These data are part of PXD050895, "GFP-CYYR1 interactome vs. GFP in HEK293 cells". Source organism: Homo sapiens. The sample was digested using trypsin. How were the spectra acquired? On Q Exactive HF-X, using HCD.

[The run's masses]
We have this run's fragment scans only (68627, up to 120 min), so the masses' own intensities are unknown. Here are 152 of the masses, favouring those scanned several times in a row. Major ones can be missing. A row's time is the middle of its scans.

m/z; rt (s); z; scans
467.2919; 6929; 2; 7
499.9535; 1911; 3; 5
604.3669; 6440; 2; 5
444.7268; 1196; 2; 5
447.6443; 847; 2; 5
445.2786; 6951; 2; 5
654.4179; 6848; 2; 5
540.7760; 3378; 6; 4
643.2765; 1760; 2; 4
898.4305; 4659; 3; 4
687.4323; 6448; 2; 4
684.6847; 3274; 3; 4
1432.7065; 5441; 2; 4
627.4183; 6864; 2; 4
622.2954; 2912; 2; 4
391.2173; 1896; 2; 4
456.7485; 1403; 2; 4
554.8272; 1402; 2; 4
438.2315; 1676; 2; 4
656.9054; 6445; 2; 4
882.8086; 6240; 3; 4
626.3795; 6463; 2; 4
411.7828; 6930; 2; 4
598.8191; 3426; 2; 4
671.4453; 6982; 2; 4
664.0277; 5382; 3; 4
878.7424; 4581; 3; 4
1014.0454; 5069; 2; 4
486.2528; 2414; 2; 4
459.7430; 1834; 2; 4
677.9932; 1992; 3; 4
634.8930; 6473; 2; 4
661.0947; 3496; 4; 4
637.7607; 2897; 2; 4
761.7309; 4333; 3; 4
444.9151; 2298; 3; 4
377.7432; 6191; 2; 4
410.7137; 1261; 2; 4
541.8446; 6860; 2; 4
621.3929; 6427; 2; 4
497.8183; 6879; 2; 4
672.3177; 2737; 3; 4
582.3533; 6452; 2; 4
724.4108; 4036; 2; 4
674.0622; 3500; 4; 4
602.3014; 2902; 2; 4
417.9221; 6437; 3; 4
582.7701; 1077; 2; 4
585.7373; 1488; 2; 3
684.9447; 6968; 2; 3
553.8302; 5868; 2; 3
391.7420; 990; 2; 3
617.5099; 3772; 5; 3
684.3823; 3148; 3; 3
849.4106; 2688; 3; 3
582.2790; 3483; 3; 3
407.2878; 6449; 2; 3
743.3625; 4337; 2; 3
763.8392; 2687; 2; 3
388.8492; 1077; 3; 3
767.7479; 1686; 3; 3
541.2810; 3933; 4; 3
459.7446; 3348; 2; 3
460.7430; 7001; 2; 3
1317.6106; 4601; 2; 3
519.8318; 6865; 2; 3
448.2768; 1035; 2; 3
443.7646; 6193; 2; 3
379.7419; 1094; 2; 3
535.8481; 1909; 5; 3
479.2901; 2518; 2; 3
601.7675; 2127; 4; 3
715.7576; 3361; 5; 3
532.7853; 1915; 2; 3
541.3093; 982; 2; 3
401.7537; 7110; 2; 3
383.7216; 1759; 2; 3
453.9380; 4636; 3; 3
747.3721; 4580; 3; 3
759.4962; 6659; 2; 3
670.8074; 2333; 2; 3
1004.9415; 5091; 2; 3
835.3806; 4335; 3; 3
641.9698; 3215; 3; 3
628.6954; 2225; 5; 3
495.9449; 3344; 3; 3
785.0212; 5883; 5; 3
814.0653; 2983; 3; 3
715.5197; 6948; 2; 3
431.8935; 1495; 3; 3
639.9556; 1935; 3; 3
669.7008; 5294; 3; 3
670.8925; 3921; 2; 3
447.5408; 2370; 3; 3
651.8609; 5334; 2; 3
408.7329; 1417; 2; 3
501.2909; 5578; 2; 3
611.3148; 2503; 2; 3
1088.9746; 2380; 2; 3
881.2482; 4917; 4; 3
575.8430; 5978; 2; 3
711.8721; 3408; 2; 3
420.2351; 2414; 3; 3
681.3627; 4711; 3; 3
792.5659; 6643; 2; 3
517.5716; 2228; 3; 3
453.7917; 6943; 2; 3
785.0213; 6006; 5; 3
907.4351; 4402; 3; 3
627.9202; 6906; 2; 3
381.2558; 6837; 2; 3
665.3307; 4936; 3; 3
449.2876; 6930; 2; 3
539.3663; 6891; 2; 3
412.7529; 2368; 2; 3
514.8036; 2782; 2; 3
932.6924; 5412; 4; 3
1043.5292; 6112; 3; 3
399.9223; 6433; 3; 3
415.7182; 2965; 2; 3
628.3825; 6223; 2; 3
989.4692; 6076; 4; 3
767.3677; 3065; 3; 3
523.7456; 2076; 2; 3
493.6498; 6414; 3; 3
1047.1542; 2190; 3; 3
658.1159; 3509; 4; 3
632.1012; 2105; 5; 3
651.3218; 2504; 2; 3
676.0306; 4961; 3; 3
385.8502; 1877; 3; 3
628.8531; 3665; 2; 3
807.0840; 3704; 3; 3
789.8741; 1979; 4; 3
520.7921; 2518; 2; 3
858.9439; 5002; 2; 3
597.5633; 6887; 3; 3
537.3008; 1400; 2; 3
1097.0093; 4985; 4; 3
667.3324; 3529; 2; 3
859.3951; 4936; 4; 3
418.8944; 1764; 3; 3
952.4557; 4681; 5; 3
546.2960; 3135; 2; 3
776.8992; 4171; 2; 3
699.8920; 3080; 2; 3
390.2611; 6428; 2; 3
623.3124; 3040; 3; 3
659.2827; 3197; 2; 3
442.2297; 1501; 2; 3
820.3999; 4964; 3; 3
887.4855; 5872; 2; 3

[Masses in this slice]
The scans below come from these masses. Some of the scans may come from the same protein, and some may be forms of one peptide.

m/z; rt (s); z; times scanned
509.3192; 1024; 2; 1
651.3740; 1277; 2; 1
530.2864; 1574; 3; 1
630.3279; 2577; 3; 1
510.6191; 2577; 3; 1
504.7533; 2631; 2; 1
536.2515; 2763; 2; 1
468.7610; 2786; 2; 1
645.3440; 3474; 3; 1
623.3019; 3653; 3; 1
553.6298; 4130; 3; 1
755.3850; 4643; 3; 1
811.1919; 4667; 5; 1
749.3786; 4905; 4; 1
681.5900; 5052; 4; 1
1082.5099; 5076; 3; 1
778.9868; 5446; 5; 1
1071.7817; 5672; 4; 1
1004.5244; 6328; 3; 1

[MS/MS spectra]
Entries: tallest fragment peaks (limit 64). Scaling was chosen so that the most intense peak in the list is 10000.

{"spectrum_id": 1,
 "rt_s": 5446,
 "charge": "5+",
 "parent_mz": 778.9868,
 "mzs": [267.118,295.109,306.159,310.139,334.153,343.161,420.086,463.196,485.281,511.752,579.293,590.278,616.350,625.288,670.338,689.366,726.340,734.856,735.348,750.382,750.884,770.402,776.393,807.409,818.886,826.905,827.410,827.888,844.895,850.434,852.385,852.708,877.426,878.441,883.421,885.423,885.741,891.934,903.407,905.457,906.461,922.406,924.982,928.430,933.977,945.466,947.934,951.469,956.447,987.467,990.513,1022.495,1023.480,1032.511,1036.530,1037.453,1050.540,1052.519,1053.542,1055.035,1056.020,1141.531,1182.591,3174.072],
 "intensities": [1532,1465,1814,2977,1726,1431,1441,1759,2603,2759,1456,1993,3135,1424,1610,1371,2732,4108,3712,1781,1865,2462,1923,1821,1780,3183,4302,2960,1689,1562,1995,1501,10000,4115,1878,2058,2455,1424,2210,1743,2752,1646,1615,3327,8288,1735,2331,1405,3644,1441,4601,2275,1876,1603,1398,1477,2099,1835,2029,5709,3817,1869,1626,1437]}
First choice: QKPNLGKYDDPPDWQEILTYFRGSELQNYFTK
Match probability: 60%
Also possible: none of these, 40%
From: ATP-binding cassette sub-family E member 1 (ABCE1, P61221), if the peptide is right
Ion assignments:
int DPP: 310.139
b_13-NH3++: 726.340
b_13++: 734.856
b_14-H2O++: 818.886
y_13++: 826.905
y_13++ isotope: 827.410
b_14++: 827.888
y_14++: 877.426
b_15-NH3++: 883.421
b_15++: 891.934
y_15++: 933.977
b_16-NH3++: 947.934
b_16++: 956.447
y_16++: 990.513
y_17++: 1055.035

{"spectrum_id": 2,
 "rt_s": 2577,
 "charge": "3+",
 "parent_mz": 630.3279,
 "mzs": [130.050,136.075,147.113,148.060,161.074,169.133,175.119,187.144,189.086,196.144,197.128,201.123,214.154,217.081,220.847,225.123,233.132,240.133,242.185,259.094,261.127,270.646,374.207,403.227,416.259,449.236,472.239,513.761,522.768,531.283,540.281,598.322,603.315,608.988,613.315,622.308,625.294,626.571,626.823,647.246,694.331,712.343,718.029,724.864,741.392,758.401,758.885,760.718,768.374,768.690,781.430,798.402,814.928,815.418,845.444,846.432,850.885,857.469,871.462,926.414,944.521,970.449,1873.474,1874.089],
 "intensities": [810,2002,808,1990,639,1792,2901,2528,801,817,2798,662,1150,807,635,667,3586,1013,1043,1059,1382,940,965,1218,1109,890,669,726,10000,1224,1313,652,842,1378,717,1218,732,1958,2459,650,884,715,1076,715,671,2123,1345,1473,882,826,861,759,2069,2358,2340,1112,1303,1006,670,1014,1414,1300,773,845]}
First choice: M(ox)ILKIDDIRKPGESEE
Match probability: 90%
From: T-complex protein 1 subunit epsilon (CCT5, P48643)
Ion assignments:
y_1-H2O: 130.050
y_1: 148.060
b_2-CH4SO: 197.128
a_2: 233.132
y_2-H2O: 259.094
b_2: 261.127
b_3: 374.207
int KIDD: 472.239
y_9-H2O++: 513.761
y_9++: 522.768
y_6: 647.246
y_12++: 694.331
y_14++: 814.928
b_7: 845.444
b_15++: 871.462

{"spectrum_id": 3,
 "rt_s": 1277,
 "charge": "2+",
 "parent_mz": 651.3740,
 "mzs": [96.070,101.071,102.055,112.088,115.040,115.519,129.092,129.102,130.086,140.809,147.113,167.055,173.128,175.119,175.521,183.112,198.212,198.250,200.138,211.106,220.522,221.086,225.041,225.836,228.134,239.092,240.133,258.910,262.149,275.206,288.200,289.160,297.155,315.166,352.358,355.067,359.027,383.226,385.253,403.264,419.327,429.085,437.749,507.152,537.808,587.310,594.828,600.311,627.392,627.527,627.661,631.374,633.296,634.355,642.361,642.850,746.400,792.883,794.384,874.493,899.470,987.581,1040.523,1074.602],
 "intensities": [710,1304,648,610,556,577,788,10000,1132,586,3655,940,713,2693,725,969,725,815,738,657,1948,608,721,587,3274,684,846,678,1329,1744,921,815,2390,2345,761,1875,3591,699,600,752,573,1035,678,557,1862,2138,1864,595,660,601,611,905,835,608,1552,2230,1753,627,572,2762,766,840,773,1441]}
First choice: LNSIKDVEQKK
Match probability: 99%
From: ATP-binding cassette sub-family E member 1 (ABCE1, P61221)
Ion assignments:
imm(Q): 101.071
imm(E): 102.055
y_1-H2O: 129.102
y_1-NH3: 130.086
y_1: 147.113
a_2: 200.138
b_2-NH3: 211.106
b_2: 228.134
y_2: 275.206
b_3-H2O: 297.155
b_3: 315.166
y_3-H2O: 385.253
y_3: 403.264
y_7++: 437.749
y_9++: 537.808
y_10++: 594.828
y_5: 631.374
precursor-H2O++: 642.361
precursor-NH3++: 642.850
y_6: 746.400
y_7: 874.493
b_8: 899.470
y_8: 987.581
y_9: 1074.602

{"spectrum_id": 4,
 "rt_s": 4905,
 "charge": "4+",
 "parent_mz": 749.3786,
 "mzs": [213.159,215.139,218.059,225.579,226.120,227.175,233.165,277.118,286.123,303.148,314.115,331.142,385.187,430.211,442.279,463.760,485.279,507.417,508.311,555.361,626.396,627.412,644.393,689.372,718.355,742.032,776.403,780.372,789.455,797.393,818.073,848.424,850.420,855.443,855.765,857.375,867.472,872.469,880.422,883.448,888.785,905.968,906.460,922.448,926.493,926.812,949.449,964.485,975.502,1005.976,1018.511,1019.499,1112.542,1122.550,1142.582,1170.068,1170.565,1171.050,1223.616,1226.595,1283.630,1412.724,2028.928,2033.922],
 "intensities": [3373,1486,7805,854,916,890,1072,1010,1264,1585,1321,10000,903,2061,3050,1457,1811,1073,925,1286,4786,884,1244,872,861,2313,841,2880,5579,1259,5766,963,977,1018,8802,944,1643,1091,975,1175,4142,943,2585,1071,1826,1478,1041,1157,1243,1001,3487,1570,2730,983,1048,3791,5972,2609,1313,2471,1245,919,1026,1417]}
First choice: NCIVLIDSTPYRQWYESHYALPLGR
Match probability: 99%
From: Small ribosomal subunit protein eS8 (RPS8, P62241)
Ion assignments:
int IV: 213.159
b_2: 218.059
int LI: 227.175
a_3: 303.148
b_3-NH3: 314.115
b_3: 331.142
b_4: 430.211
y_4: 442.279
y_8++: 463.760
y_5: 555.361
y_6: 626.396
y_18+++: 742.032
y_19+++: 780.372
y_7: 789.455
y_20+++: 818.073
y_21+++: 855.765
y_22+++: 888.785
y_23+++: 926.493
y_16++: 1018.511
y_18++: 1112.542
y_10: 1142.582
y_19++: 1170.068
y_19++ isotope: 1170.565
y_20++: 1226.595

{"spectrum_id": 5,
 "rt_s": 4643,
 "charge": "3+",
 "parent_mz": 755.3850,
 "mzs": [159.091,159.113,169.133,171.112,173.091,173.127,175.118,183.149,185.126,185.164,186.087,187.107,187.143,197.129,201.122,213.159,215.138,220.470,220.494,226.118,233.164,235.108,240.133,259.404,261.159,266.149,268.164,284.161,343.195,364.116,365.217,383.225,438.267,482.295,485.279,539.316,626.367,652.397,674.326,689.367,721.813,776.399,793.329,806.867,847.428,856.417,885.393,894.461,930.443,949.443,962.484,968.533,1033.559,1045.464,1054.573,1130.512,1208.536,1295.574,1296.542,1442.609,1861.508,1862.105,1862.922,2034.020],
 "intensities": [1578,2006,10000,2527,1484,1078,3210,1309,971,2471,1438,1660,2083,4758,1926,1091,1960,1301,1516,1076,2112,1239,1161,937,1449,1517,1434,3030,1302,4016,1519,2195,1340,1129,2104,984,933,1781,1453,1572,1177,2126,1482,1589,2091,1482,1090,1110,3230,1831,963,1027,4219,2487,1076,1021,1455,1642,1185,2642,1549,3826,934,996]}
First choice: AVPVSVVGIFSYDGAQDQFHK
Match probability: 99%
From: Selenocysteine insertion sequence-binding protein 2 (SECISBP2, Q96T21)
Ion assignments:
b_2: 171.112
int PVS-H2O: 266.149
b_3: 268.164
int PVS: 284.161
int SVVG: 343.195
int VPVS: 383.225
int PVSVV: 482.295
int PVSVVG: 539.316
b_7: 652.397
y_5: 674.326
y_12++: 721.813
y_14++: 806.867
y_15++: 856.417
y_8: 930.443
y_17++: 949.443
y_9: 1045.464
y_10: 1208.536
y_11: 1295.574
y_12: 1442.609

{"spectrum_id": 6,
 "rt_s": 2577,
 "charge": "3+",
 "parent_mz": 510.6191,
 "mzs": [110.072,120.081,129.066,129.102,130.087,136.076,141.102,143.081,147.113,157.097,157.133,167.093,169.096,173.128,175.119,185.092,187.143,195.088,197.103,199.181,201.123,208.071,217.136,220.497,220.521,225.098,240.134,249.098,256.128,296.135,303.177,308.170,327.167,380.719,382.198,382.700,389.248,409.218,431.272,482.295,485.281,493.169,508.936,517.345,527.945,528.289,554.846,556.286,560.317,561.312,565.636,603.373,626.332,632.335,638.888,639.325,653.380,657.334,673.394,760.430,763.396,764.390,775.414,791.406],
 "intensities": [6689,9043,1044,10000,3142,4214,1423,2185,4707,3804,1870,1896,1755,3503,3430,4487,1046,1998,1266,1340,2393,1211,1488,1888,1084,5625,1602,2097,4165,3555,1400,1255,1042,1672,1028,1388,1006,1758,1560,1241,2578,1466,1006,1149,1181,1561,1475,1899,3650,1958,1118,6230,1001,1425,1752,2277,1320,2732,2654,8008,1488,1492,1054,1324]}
First choice: SHAIFTISLEQRK
Match probability: 70%
Also possible: SHAIFTISIEQRK, 25%
From: Chromosome-associated kinesin KIF4A (KIF4A, O95239) (or a close relative)
Ion assignments for the first candidate:
imm(H): 110.072
imm(F): 120.081
y_1-H2O: 129.102
y_1-NH3: 130.087
y_1: 147.113
a_2: 197.103
b_2: 225.098
b_3: 296.135
y_6++: 380.719
b_4: 409.218
y_3: 431.272
a_5: 528.289
b_5: 556.286
y_4: 560.317
y_9++: 561.312
b_6-H2O: 639.325
y_11++: 653.380
b_6: 657.334
y_5: 673.394
y_6: 760.430

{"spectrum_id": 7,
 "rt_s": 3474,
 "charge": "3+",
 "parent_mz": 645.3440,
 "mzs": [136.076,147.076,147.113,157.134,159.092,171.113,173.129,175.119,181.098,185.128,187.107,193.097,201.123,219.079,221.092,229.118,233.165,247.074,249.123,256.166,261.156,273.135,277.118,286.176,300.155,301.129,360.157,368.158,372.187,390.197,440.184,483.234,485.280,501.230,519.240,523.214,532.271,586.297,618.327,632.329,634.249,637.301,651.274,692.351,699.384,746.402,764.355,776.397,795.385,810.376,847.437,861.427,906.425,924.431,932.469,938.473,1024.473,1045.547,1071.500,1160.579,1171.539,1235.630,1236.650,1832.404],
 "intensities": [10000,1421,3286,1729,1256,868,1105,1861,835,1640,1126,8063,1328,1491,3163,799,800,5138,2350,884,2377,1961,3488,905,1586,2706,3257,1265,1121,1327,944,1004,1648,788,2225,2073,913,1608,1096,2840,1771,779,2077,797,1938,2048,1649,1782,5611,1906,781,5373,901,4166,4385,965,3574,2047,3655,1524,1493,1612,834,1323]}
First choice: HYSVVLPTVSHSGFLYK
Match probability: 90%
From: Arf-GAP with Rho-GAP domain, ANK repeat and PH domain-containing protein 1 (ARAP1, Q96P48)
Ion assignments:
imm(Y): 136.076
y_2-NH3++: 147.076
y_1: 147.113
a_2: 273.135
b_2: 301.129
b_5: 586.297
y_11++: 618.327
b_6: 699.384
y_8: 938.473
y_11: 1235.630
Probably mixed in: YYRPTEVDFLQGDCTK [z=3] - b_3 483.234, y_5 523.214, y_6 651.274, y_7 764.355, b_6 810.376, b_8 1024.473, b_9 1171.539

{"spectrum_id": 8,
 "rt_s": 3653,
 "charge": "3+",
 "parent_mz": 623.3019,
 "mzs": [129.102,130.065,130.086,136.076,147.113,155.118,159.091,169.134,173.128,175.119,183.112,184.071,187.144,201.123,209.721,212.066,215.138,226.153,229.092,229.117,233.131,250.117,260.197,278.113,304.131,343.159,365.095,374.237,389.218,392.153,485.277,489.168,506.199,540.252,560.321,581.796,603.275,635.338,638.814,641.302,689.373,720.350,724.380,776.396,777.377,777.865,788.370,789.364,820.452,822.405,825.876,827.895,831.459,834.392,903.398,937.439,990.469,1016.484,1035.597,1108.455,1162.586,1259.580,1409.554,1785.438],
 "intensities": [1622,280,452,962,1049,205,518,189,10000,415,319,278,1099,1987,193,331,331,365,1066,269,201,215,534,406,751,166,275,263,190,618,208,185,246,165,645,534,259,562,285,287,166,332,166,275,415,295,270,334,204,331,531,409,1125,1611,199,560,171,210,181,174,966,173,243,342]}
First choice: SINNYNPKDFDWNLK
Match probability: 99%
From: YTH domain-containing family protein 2 (YTHDF2, Q9Y5A9)
Ion assignments:
y_1-H2O: 129.102
y_1-NH3: 130.086
imm(Y): 136.076
y_1: 147.113
imm(W): 159.091
a_2: 173.128
b_2-H2O: 183.112
b_2: 201.123
int PK: 226.153
int NN: 229.092
int NY-CO: 250.117
y_2: 260.197
int NY: 278.113
y_3: 374.237
int NNY: 392.153
int NNYN: 506.199
y_4: 560.321
y_9++: 581.796
int PKDFD: 603.275
y_10++: 638.814
y_11++: 720.350
y_12++: 777.377
y_6: 822.405
y_13-NH3++: 825.876
y_13++: 834.392
y_7: 937.439
y_9: 1162.586

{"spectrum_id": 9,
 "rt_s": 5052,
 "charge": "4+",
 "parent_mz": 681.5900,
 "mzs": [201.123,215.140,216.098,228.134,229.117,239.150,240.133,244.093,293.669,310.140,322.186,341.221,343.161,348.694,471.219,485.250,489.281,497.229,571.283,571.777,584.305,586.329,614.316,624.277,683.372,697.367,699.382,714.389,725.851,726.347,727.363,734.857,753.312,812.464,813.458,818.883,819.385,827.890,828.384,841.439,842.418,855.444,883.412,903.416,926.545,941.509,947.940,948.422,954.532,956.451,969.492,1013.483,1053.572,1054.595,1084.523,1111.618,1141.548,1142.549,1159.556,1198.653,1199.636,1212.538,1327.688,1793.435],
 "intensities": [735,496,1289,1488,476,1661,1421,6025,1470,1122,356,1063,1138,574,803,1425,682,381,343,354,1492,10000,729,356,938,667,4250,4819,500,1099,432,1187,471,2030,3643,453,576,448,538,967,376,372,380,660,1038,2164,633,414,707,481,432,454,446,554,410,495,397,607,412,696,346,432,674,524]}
First choice: QKPNLGKYDDPPDWQEILTYFR
Match probability: 90%
From: ATP-binding cassette sub-family E member 1 (ABCE1, P61221)
Ion assignments:
b_2-H2O: 239.150
b_2-NH3: 240.133
int DPP: 310.140
y_2: 322.186
y_3: 485.250
b_10-H2O++: 571.283
b_10-NH3++: 571.777
int PPDWQ: 624.277
y_5: 699.382
b_13-H2O++: 725.851
b_13-NH3++: 726.347
b_13++: 734.857
y_6: 812.464
b_14-H2O++: 818.883
b_14-NH3++: 819.385
b_14++: 827.890
b_15-NH3++: 883.412
y_7: 941.509
b_16-NH3++: 947.940
b_16++: 956.451
b_10-H2O: 1141.548
b_10-NH3: 1142.549

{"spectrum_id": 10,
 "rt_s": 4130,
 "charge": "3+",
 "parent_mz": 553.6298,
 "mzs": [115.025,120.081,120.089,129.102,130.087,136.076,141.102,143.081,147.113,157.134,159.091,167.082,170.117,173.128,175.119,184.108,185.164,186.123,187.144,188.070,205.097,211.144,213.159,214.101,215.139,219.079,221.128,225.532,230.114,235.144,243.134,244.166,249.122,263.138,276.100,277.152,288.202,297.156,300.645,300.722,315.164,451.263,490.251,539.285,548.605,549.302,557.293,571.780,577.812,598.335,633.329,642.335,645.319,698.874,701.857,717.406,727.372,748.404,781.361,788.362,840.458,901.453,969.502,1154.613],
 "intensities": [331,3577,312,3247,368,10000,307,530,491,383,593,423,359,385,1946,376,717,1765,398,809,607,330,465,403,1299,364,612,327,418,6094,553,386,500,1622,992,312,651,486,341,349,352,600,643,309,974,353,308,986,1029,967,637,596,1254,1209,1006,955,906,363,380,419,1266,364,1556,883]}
First choice: YVLEGKELEFYLR
Match probability: 99%
From: Small ribosomal subunit protein eS8 (RPS8, P62241)
Ion assignments:
imm(F): 120.081
imm(Y): 136.076
y_1: 175.119
int VL-CO: 185.164
int GK: 186.123
int VL: 213.159
int LE-CO: 215.139
a_2: 235.144
int LE: 243.134
b_2: 263.138
int YL: 277.152
y_2: 288.202
int EGK-H2O: 297.156
int EGK: 315.164
y_3: 451.263
y_8++: 549.302
y_9++: 577.812
y_4: 598.335
y_10-H2O++: 633.329
y_10++: 642.335
y_11++: 698.874
y_5: 727.372
y_12++: 748.404
y_6: 840.458
y_7: 969.502
y_9: 1154.613

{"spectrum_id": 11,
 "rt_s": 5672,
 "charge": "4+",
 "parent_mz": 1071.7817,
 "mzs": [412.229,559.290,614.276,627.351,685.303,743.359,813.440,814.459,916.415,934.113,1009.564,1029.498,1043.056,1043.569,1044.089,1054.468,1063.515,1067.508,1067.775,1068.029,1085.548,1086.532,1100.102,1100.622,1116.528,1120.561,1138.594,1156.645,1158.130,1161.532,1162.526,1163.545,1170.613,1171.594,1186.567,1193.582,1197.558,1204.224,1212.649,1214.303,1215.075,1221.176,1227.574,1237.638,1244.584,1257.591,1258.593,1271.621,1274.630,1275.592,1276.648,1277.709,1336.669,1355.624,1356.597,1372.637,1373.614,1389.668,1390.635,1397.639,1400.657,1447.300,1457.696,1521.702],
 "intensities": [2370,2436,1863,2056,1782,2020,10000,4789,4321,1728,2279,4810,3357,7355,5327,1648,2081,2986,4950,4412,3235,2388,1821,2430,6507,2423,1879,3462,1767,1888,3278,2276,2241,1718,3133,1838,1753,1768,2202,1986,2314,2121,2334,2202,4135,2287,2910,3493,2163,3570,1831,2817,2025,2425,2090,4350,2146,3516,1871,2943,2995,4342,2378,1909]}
First choice: LERLDSVPVEEQEEFKQLSDGIQELQQSLNQDFHQK
Match probability: 90%
From: Kinetochore protein Nuf2 (NUF2, Q9BZD4)
Ion assignments:
y_3: 412.229
y_4: 559.290
y_19+++: 743.359
b_7: 813.440
y_7: 916.415
y_8: 1029.498
precursor-NH3++++: 1067.508
b_18++: 1085.548
y_9: 1116.528
b_10: 1138.594
b_20++: 1186.567
b_21++: 1215.075
y_10: 1244.584
b_22++: 1271.621
y_11-NH3: 1355.624
y_11: 1372.637

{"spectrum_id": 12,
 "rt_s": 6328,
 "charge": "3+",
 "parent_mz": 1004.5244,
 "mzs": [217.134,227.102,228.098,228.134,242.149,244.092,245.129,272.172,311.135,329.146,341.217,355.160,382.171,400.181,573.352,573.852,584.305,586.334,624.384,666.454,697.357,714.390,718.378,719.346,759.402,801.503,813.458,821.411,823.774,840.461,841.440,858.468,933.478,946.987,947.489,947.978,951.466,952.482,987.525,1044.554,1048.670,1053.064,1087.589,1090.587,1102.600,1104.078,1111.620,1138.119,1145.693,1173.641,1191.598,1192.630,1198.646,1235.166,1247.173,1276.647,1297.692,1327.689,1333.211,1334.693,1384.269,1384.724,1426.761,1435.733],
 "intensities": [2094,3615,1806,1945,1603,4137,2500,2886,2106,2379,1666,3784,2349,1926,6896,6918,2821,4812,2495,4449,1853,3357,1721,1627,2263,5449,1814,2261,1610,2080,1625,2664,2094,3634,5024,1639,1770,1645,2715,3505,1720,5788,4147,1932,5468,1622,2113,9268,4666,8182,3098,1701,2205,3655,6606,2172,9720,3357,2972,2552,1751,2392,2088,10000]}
First choice: GSTTATFAAVVLYVENERWDGVPFILR
Match probability: 90%
From: Glucose-6-phosphate 1-dehydrogenase (G6PD, P11413)
Ion assignments:
b_3-H2O: 228.098
int AAV: 242.149
b_4-H2O: 329.146
int AAVV: 341.217
b_5-H2O: 400.181
b_8-H2O: 719.346
y_7: 801.503
y_15++: 946.987
y_15++ isotope: 947.489
y_17-NH3++: 1044.554
y_17++: 1053.064
y_9: 1102.600
y_19++: 1138.119
y_20++: 1173.641
y_21++: 1247.173
y_22++: 1297.692
y_23++: 1333.211

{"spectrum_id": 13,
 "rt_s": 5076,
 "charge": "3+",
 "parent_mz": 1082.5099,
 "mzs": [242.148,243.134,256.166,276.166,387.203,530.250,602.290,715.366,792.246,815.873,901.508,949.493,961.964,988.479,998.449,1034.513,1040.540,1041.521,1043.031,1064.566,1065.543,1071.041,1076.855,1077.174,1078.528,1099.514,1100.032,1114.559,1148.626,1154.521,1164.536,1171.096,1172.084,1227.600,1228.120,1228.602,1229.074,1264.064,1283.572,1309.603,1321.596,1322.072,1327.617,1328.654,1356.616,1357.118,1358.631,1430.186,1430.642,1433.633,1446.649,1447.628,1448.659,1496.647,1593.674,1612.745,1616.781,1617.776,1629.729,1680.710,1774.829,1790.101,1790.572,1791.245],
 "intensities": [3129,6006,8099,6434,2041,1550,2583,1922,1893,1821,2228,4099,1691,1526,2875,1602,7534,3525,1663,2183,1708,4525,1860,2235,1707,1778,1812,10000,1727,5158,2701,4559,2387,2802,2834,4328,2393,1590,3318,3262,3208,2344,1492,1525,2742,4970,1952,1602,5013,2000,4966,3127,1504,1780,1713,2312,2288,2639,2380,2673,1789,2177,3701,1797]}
First choice: AALMFANAEEEFFYEEQGKPEVLGGPDTR
Match probability: 90%
From: Isoform 2 of BRCA2 and CDKN1A-interacting protein (BCCIP, Q9P287-2) (or a close relative)
Ion assignments:
b_3: 256.166
y_2: 276.166
b_4: 387.203
y_6: 602.290
y_7: 715.366
y_10: 1040.540
y_19++: 1099.514
y_22++: 1264.064
y_24++: 1356.616
y_24++ isotope: 1357.118
y_25++: 1430.186
y_16: 1774.829

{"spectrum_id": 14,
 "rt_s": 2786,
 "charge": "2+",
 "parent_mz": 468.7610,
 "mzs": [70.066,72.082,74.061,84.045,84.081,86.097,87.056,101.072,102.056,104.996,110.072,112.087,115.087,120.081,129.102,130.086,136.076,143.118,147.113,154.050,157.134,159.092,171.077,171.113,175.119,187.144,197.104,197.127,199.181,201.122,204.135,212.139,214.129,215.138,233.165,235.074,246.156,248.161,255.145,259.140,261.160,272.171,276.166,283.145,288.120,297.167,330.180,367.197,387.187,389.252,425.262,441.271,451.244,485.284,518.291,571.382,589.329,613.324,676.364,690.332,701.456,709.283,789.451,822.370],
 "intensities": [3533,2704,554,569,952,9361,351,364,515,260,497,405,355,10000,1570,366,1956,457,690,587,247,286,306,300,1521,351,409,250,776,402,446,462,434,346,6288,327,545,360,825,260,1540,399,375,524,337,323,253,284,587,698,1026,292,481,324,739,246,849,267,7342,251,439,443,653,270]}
First choice: FLSAELTR
Match probability: 99%
From: Transmembrane anterior posterior transformation protein 1 homolog (TAPT1, Q6NXT6)
Ion assignments:
imm(T): 74.061
imm(E-H2O): 84.045
imm(L/I): 86.097
imm(E): 102.056
imm(R-NH3): 112.087
imm(F): 120.081
y_1: 175.119
int LT-CO: 187.144
int LT-H2O: 197.127
int LS: 201.122
int LT: 215.138
a_2: 233.165
y_2-NH3: 259.140
b_2: 261.160
y_2: 276.166
int SAE: 288.120
b_3-H2O: 330.180
y_3: 389.252
y_4: 518.291
y_5: 589.329
y_6: 676.364
y_7: 789.451

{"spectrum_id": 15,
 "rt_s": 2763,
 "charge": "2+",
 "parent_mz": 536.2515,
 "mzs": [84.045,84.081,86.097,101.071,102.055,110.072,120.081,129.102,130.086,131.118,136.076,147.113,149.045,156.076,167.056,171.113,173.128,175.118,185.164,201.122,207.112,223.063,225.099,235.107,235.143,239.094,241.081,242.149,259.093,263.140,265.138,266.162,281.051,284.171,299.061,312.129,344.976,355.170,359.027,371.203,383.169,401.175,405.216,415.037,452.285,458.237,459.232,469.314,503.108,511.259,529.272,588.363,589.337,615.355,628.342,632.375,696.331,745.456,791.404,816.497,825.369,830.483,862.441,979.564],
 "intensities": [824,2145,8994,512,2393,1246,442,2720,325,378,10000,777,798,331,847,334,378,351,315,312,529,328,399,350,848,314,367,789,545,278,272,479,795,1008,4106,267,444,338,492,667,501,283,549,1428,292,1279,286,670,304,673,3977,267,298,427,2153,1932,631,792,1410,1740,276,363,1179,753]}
First choice: unidentified

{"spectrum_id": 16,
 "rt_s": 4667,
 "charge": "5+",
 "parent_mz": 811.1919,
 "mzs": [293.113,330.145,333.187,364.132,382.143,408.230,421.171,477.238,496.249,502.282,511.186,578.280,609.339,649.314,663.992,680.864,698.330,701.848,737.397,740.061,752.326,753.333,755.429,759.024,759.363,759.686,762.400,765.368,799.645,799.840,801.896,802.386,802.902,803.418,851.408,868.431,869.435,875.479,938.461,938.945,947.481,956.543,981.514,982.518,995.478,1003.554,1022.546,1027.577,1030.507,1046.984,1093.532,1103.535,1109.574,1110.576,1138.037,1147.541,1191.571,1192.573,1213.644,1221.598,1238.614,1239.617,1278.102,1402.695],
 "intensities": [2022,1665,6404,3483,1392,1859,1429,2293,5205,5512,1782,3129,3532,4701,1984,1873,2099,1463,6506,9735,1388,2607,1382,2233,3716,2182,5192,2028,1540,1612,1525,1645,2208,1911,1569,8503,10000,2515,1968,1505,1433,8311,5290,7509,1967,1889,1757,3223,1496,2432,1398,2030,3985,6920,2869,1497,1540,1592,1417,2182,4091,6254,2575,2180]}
First choice: SNTTSKPSHLVDAHTAEVNCLSFNPYSEFILATGSADK
Match probability: 90%
From: Histone-binding protein RBBP7 (RBBP7, Q16576)
Ion assignments:
y_5: 477.238
y_6: 578.280
y_7: 649.314
b_19+++: 663.992
b_20+++: 698.330
y_8: 762.400
y_9: 875.479
b_18++: 938.461
b_19++: 995.478
y_10: 1022.546
b_20++: 1046.984
b_21++: 1103.535
b_22-H2O++: 1138.037
b_33+++: 1192.573
y_12-NH3: 1221.598
y_12: 1238.614

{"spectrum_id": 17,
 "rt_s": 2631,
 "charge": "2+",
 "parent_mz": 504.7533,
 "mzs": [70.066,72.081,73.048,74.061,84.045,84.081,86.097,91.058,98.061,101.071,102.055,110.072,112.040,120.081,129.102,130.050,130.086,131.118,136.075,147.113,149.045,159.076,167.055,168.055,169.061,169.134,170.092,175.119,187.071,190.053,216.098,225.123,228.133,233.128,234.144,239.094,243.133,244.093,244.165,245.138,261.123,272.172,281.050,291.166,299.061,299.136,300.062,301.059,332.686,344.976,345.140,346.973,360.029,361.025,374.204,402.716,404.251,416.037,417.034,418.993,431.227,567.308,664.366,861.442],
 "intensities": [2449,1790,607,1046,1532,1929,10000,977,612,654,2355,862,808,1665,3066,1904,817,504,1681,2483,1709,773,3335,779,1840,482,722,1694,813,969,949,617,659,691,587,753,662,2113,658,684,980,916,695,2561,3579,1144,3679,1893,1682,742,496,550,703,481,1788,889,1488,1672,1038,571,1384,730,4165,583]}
First choice: (ac)-SGGTPYIGSK
Match probability: 99%
From: Protein LSM14 homolog A (LSM14A, Q8ND56)
Ion assignments:
imm(P): 70.066
imm(T): 74.061
imm(K-NH3): 84.081
imm(L/I): 86.097
a_1: 102.055
y_1-H2O: 129.102
b_1: 130.050
y_1-NH3: 130.086
imm(Y): 136.075
y_1: 147.113
a_2: 159.076
b_2-H2O: 169.061
b_2: 187.071
a_3: 216.098
int PY-CO: 233.128
y_2: 234.144
b_3: 244.093
int PY: 261.123
y_3: 291.166
y_6++: 332.686
b_4: 345.140
y_7-H2O++: 374.204
y_8-H2O++: 402.716
y_4: 404.251
y_9-H2O++: 431.227
y_5: 567.308
y_6: 664.366
y_9-H2O: 861.442

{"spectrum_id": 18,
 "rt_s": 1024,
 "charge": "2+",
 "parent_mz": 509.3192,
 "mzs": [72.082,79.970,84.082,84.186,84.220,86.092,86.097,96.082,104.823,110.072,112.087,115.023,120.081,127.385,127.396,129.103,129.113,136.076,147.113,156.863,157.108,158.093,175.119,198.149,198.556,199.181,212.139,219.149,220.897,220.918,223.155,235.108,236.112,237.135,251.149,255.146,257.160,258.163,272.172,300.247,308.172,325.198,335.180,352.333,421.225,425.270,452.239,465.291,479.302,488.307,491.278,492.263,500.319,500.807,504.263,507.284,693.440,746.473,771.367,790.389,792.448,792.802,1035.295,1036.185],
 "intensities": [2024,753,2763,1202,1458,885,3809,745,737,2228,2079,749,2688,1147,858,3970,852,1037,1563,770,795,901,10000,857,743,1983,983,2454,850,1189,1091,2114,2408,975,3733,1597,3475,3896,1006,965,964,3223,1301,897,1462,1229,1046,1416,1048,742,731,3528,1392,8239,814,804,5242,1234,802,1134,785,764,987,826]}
First choice: APRPVPKPR
Match probability: 98%
From: Multivesicular body subunit 12A (MVB12A, Q96EY5)
Ion assignments:
imm(V): 72.082
imm(K-NH3): 84.082
imm(R-NH3): 112.087
imm(R): 129.113
y_1-H2O: 157.108
y_1-NH3: 158.093
y_1: 175.119
y_2-NH3: 255.146
y_2: 272.172
b_3-NH3: 308.172
b_3: 325.198
y_7++: 425.270
y_8-NH3++: 465.291
precursor-H2O++: 500.319
precursor-NH3++: 500.807
y_6: 693.440
b_7: 746.473

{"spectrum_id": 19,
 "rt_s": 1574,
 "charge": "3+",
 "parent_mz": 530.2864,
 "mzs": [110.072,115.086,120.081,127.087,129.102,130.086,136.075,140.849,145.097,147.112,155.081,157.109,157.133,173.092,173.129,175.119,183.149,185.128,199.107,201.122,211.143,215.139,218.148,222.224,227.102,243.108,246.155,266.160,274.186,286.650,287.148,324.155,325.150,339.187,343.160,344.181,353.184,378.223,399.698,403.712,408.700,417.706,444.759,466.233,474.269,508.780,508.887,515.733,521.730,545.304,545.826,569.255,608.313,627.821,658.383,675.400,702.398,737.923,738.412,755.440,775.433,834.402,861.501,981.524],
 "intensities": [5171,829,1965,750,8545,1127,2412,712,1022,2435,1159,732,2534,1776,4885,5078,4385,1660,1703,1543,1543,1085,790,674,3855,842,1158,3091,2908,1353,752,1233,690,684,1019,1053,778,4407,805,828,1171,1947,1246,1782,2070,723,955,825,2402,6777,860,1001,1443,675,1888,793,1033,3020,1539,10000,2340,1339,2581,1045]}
First choice: HKPGSTPEPIAAEVR
Match probability: 99%
From: Kinetochore-associated protein 1 (KNTC1, P50748)
Ion assignments:
imm(H): 110.072
int PG-CO: 127.087
int PG: 155.081
y_1-H2O: 157.109
int IA-CO: 157.133
y_1: 175.119
int PI-CO: 183.149
int IA: 185.128
int TP: 199.107
int PI: 211.143
int PE: 227.102
b_2: 266.160
y_2: 274.186
int PEP: 324.155
int PGST: 343.160
b_7-H2O++: 344.181
b_7++: 353.184
y_7++: 378.223
b_8-H2O++: 408.700
b_8++: 417.706
b_9++: 466.233
y_4: 474.269
y_5: 545.304
int PGSTPE: 569.255
b_6: 608.313
y_6: 658.383
y_7-NH3: 738.412
y_7: 755.440
b_8: 834.402
y_9: 981.524

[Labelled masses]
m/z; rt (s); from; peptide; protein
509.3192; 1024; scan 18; APRPVPKPR; MVB12A
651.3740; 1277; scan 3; LNSIKDVEQKK; ABCE1
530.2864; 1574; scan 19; HKPGSTPEPIAAEVR; KNTC1
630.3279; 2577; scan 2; M(ox)ILKIDDIRKPGESEE; CCT5
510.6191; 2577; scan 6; SHAIFTISLEQRK (I or L uncertain); KIF4A (or a close relative)
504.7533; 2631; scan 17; (ac)-SGGTPYIGSK; LSM14A
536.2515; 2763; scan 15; unassigned; -
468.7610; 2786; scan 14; FLSAELTR; TAPT1
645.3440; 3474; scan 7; HYSVVLPTVSHSGFLYK; ARAP1
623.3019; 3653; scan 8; SINNYNPKDFDWNLK; YTHDF2
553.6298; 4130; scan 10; YVLEGKELEFYLR; RPS8
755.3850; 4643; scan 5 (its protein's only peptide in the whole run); AVPVSVVGIFSYDGAQDQFHK; SECISBP2 (rests on one peptide)
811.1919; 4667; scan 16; SNTTSKPSHLVDAHTAEVNCLSFNPYSEFILATGSADK; RBBP7
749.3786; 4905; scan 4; NCIVLIDSTPYRQWYESHYALPLGR; RPS8
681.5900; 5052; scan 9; QKPNLGKYDDPPDWQEILTYFR; ABCE1
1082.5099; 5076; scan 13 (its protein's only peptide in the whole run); AALMFANAEEEFFYEEQGKPEVLGGPDTR; BCCIP (or a close relative) (rests on one peptide)
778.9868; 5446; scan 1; QKPNLGKYDDPPDWQEILTYFRGSELQNYFTK (uncertain); ABCE1, if the peptide is right
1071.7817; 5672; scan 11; LERLDSVPVEEQEEFKQLSDGIQELQQSLNQDFHQK; NUF2
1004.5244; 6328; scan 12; GSTTATFAAVVLYVENERWDGVPFILR; G6PD

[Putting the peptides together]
- Scans 3 and 9: 2 peptides of ATP-binding cassette sub-family E member 1 (ABCE1, P61221). These scans cover residues 127-148 and 580-590 of its 599 residues. Scan 1 may belong here too.
- Scans 4 and 10: 2 peptides of Small ribosomal subunit protein eS8 (RPS8, P62241). These scans cover residues 99-123 and 188-200 of its 208 residues.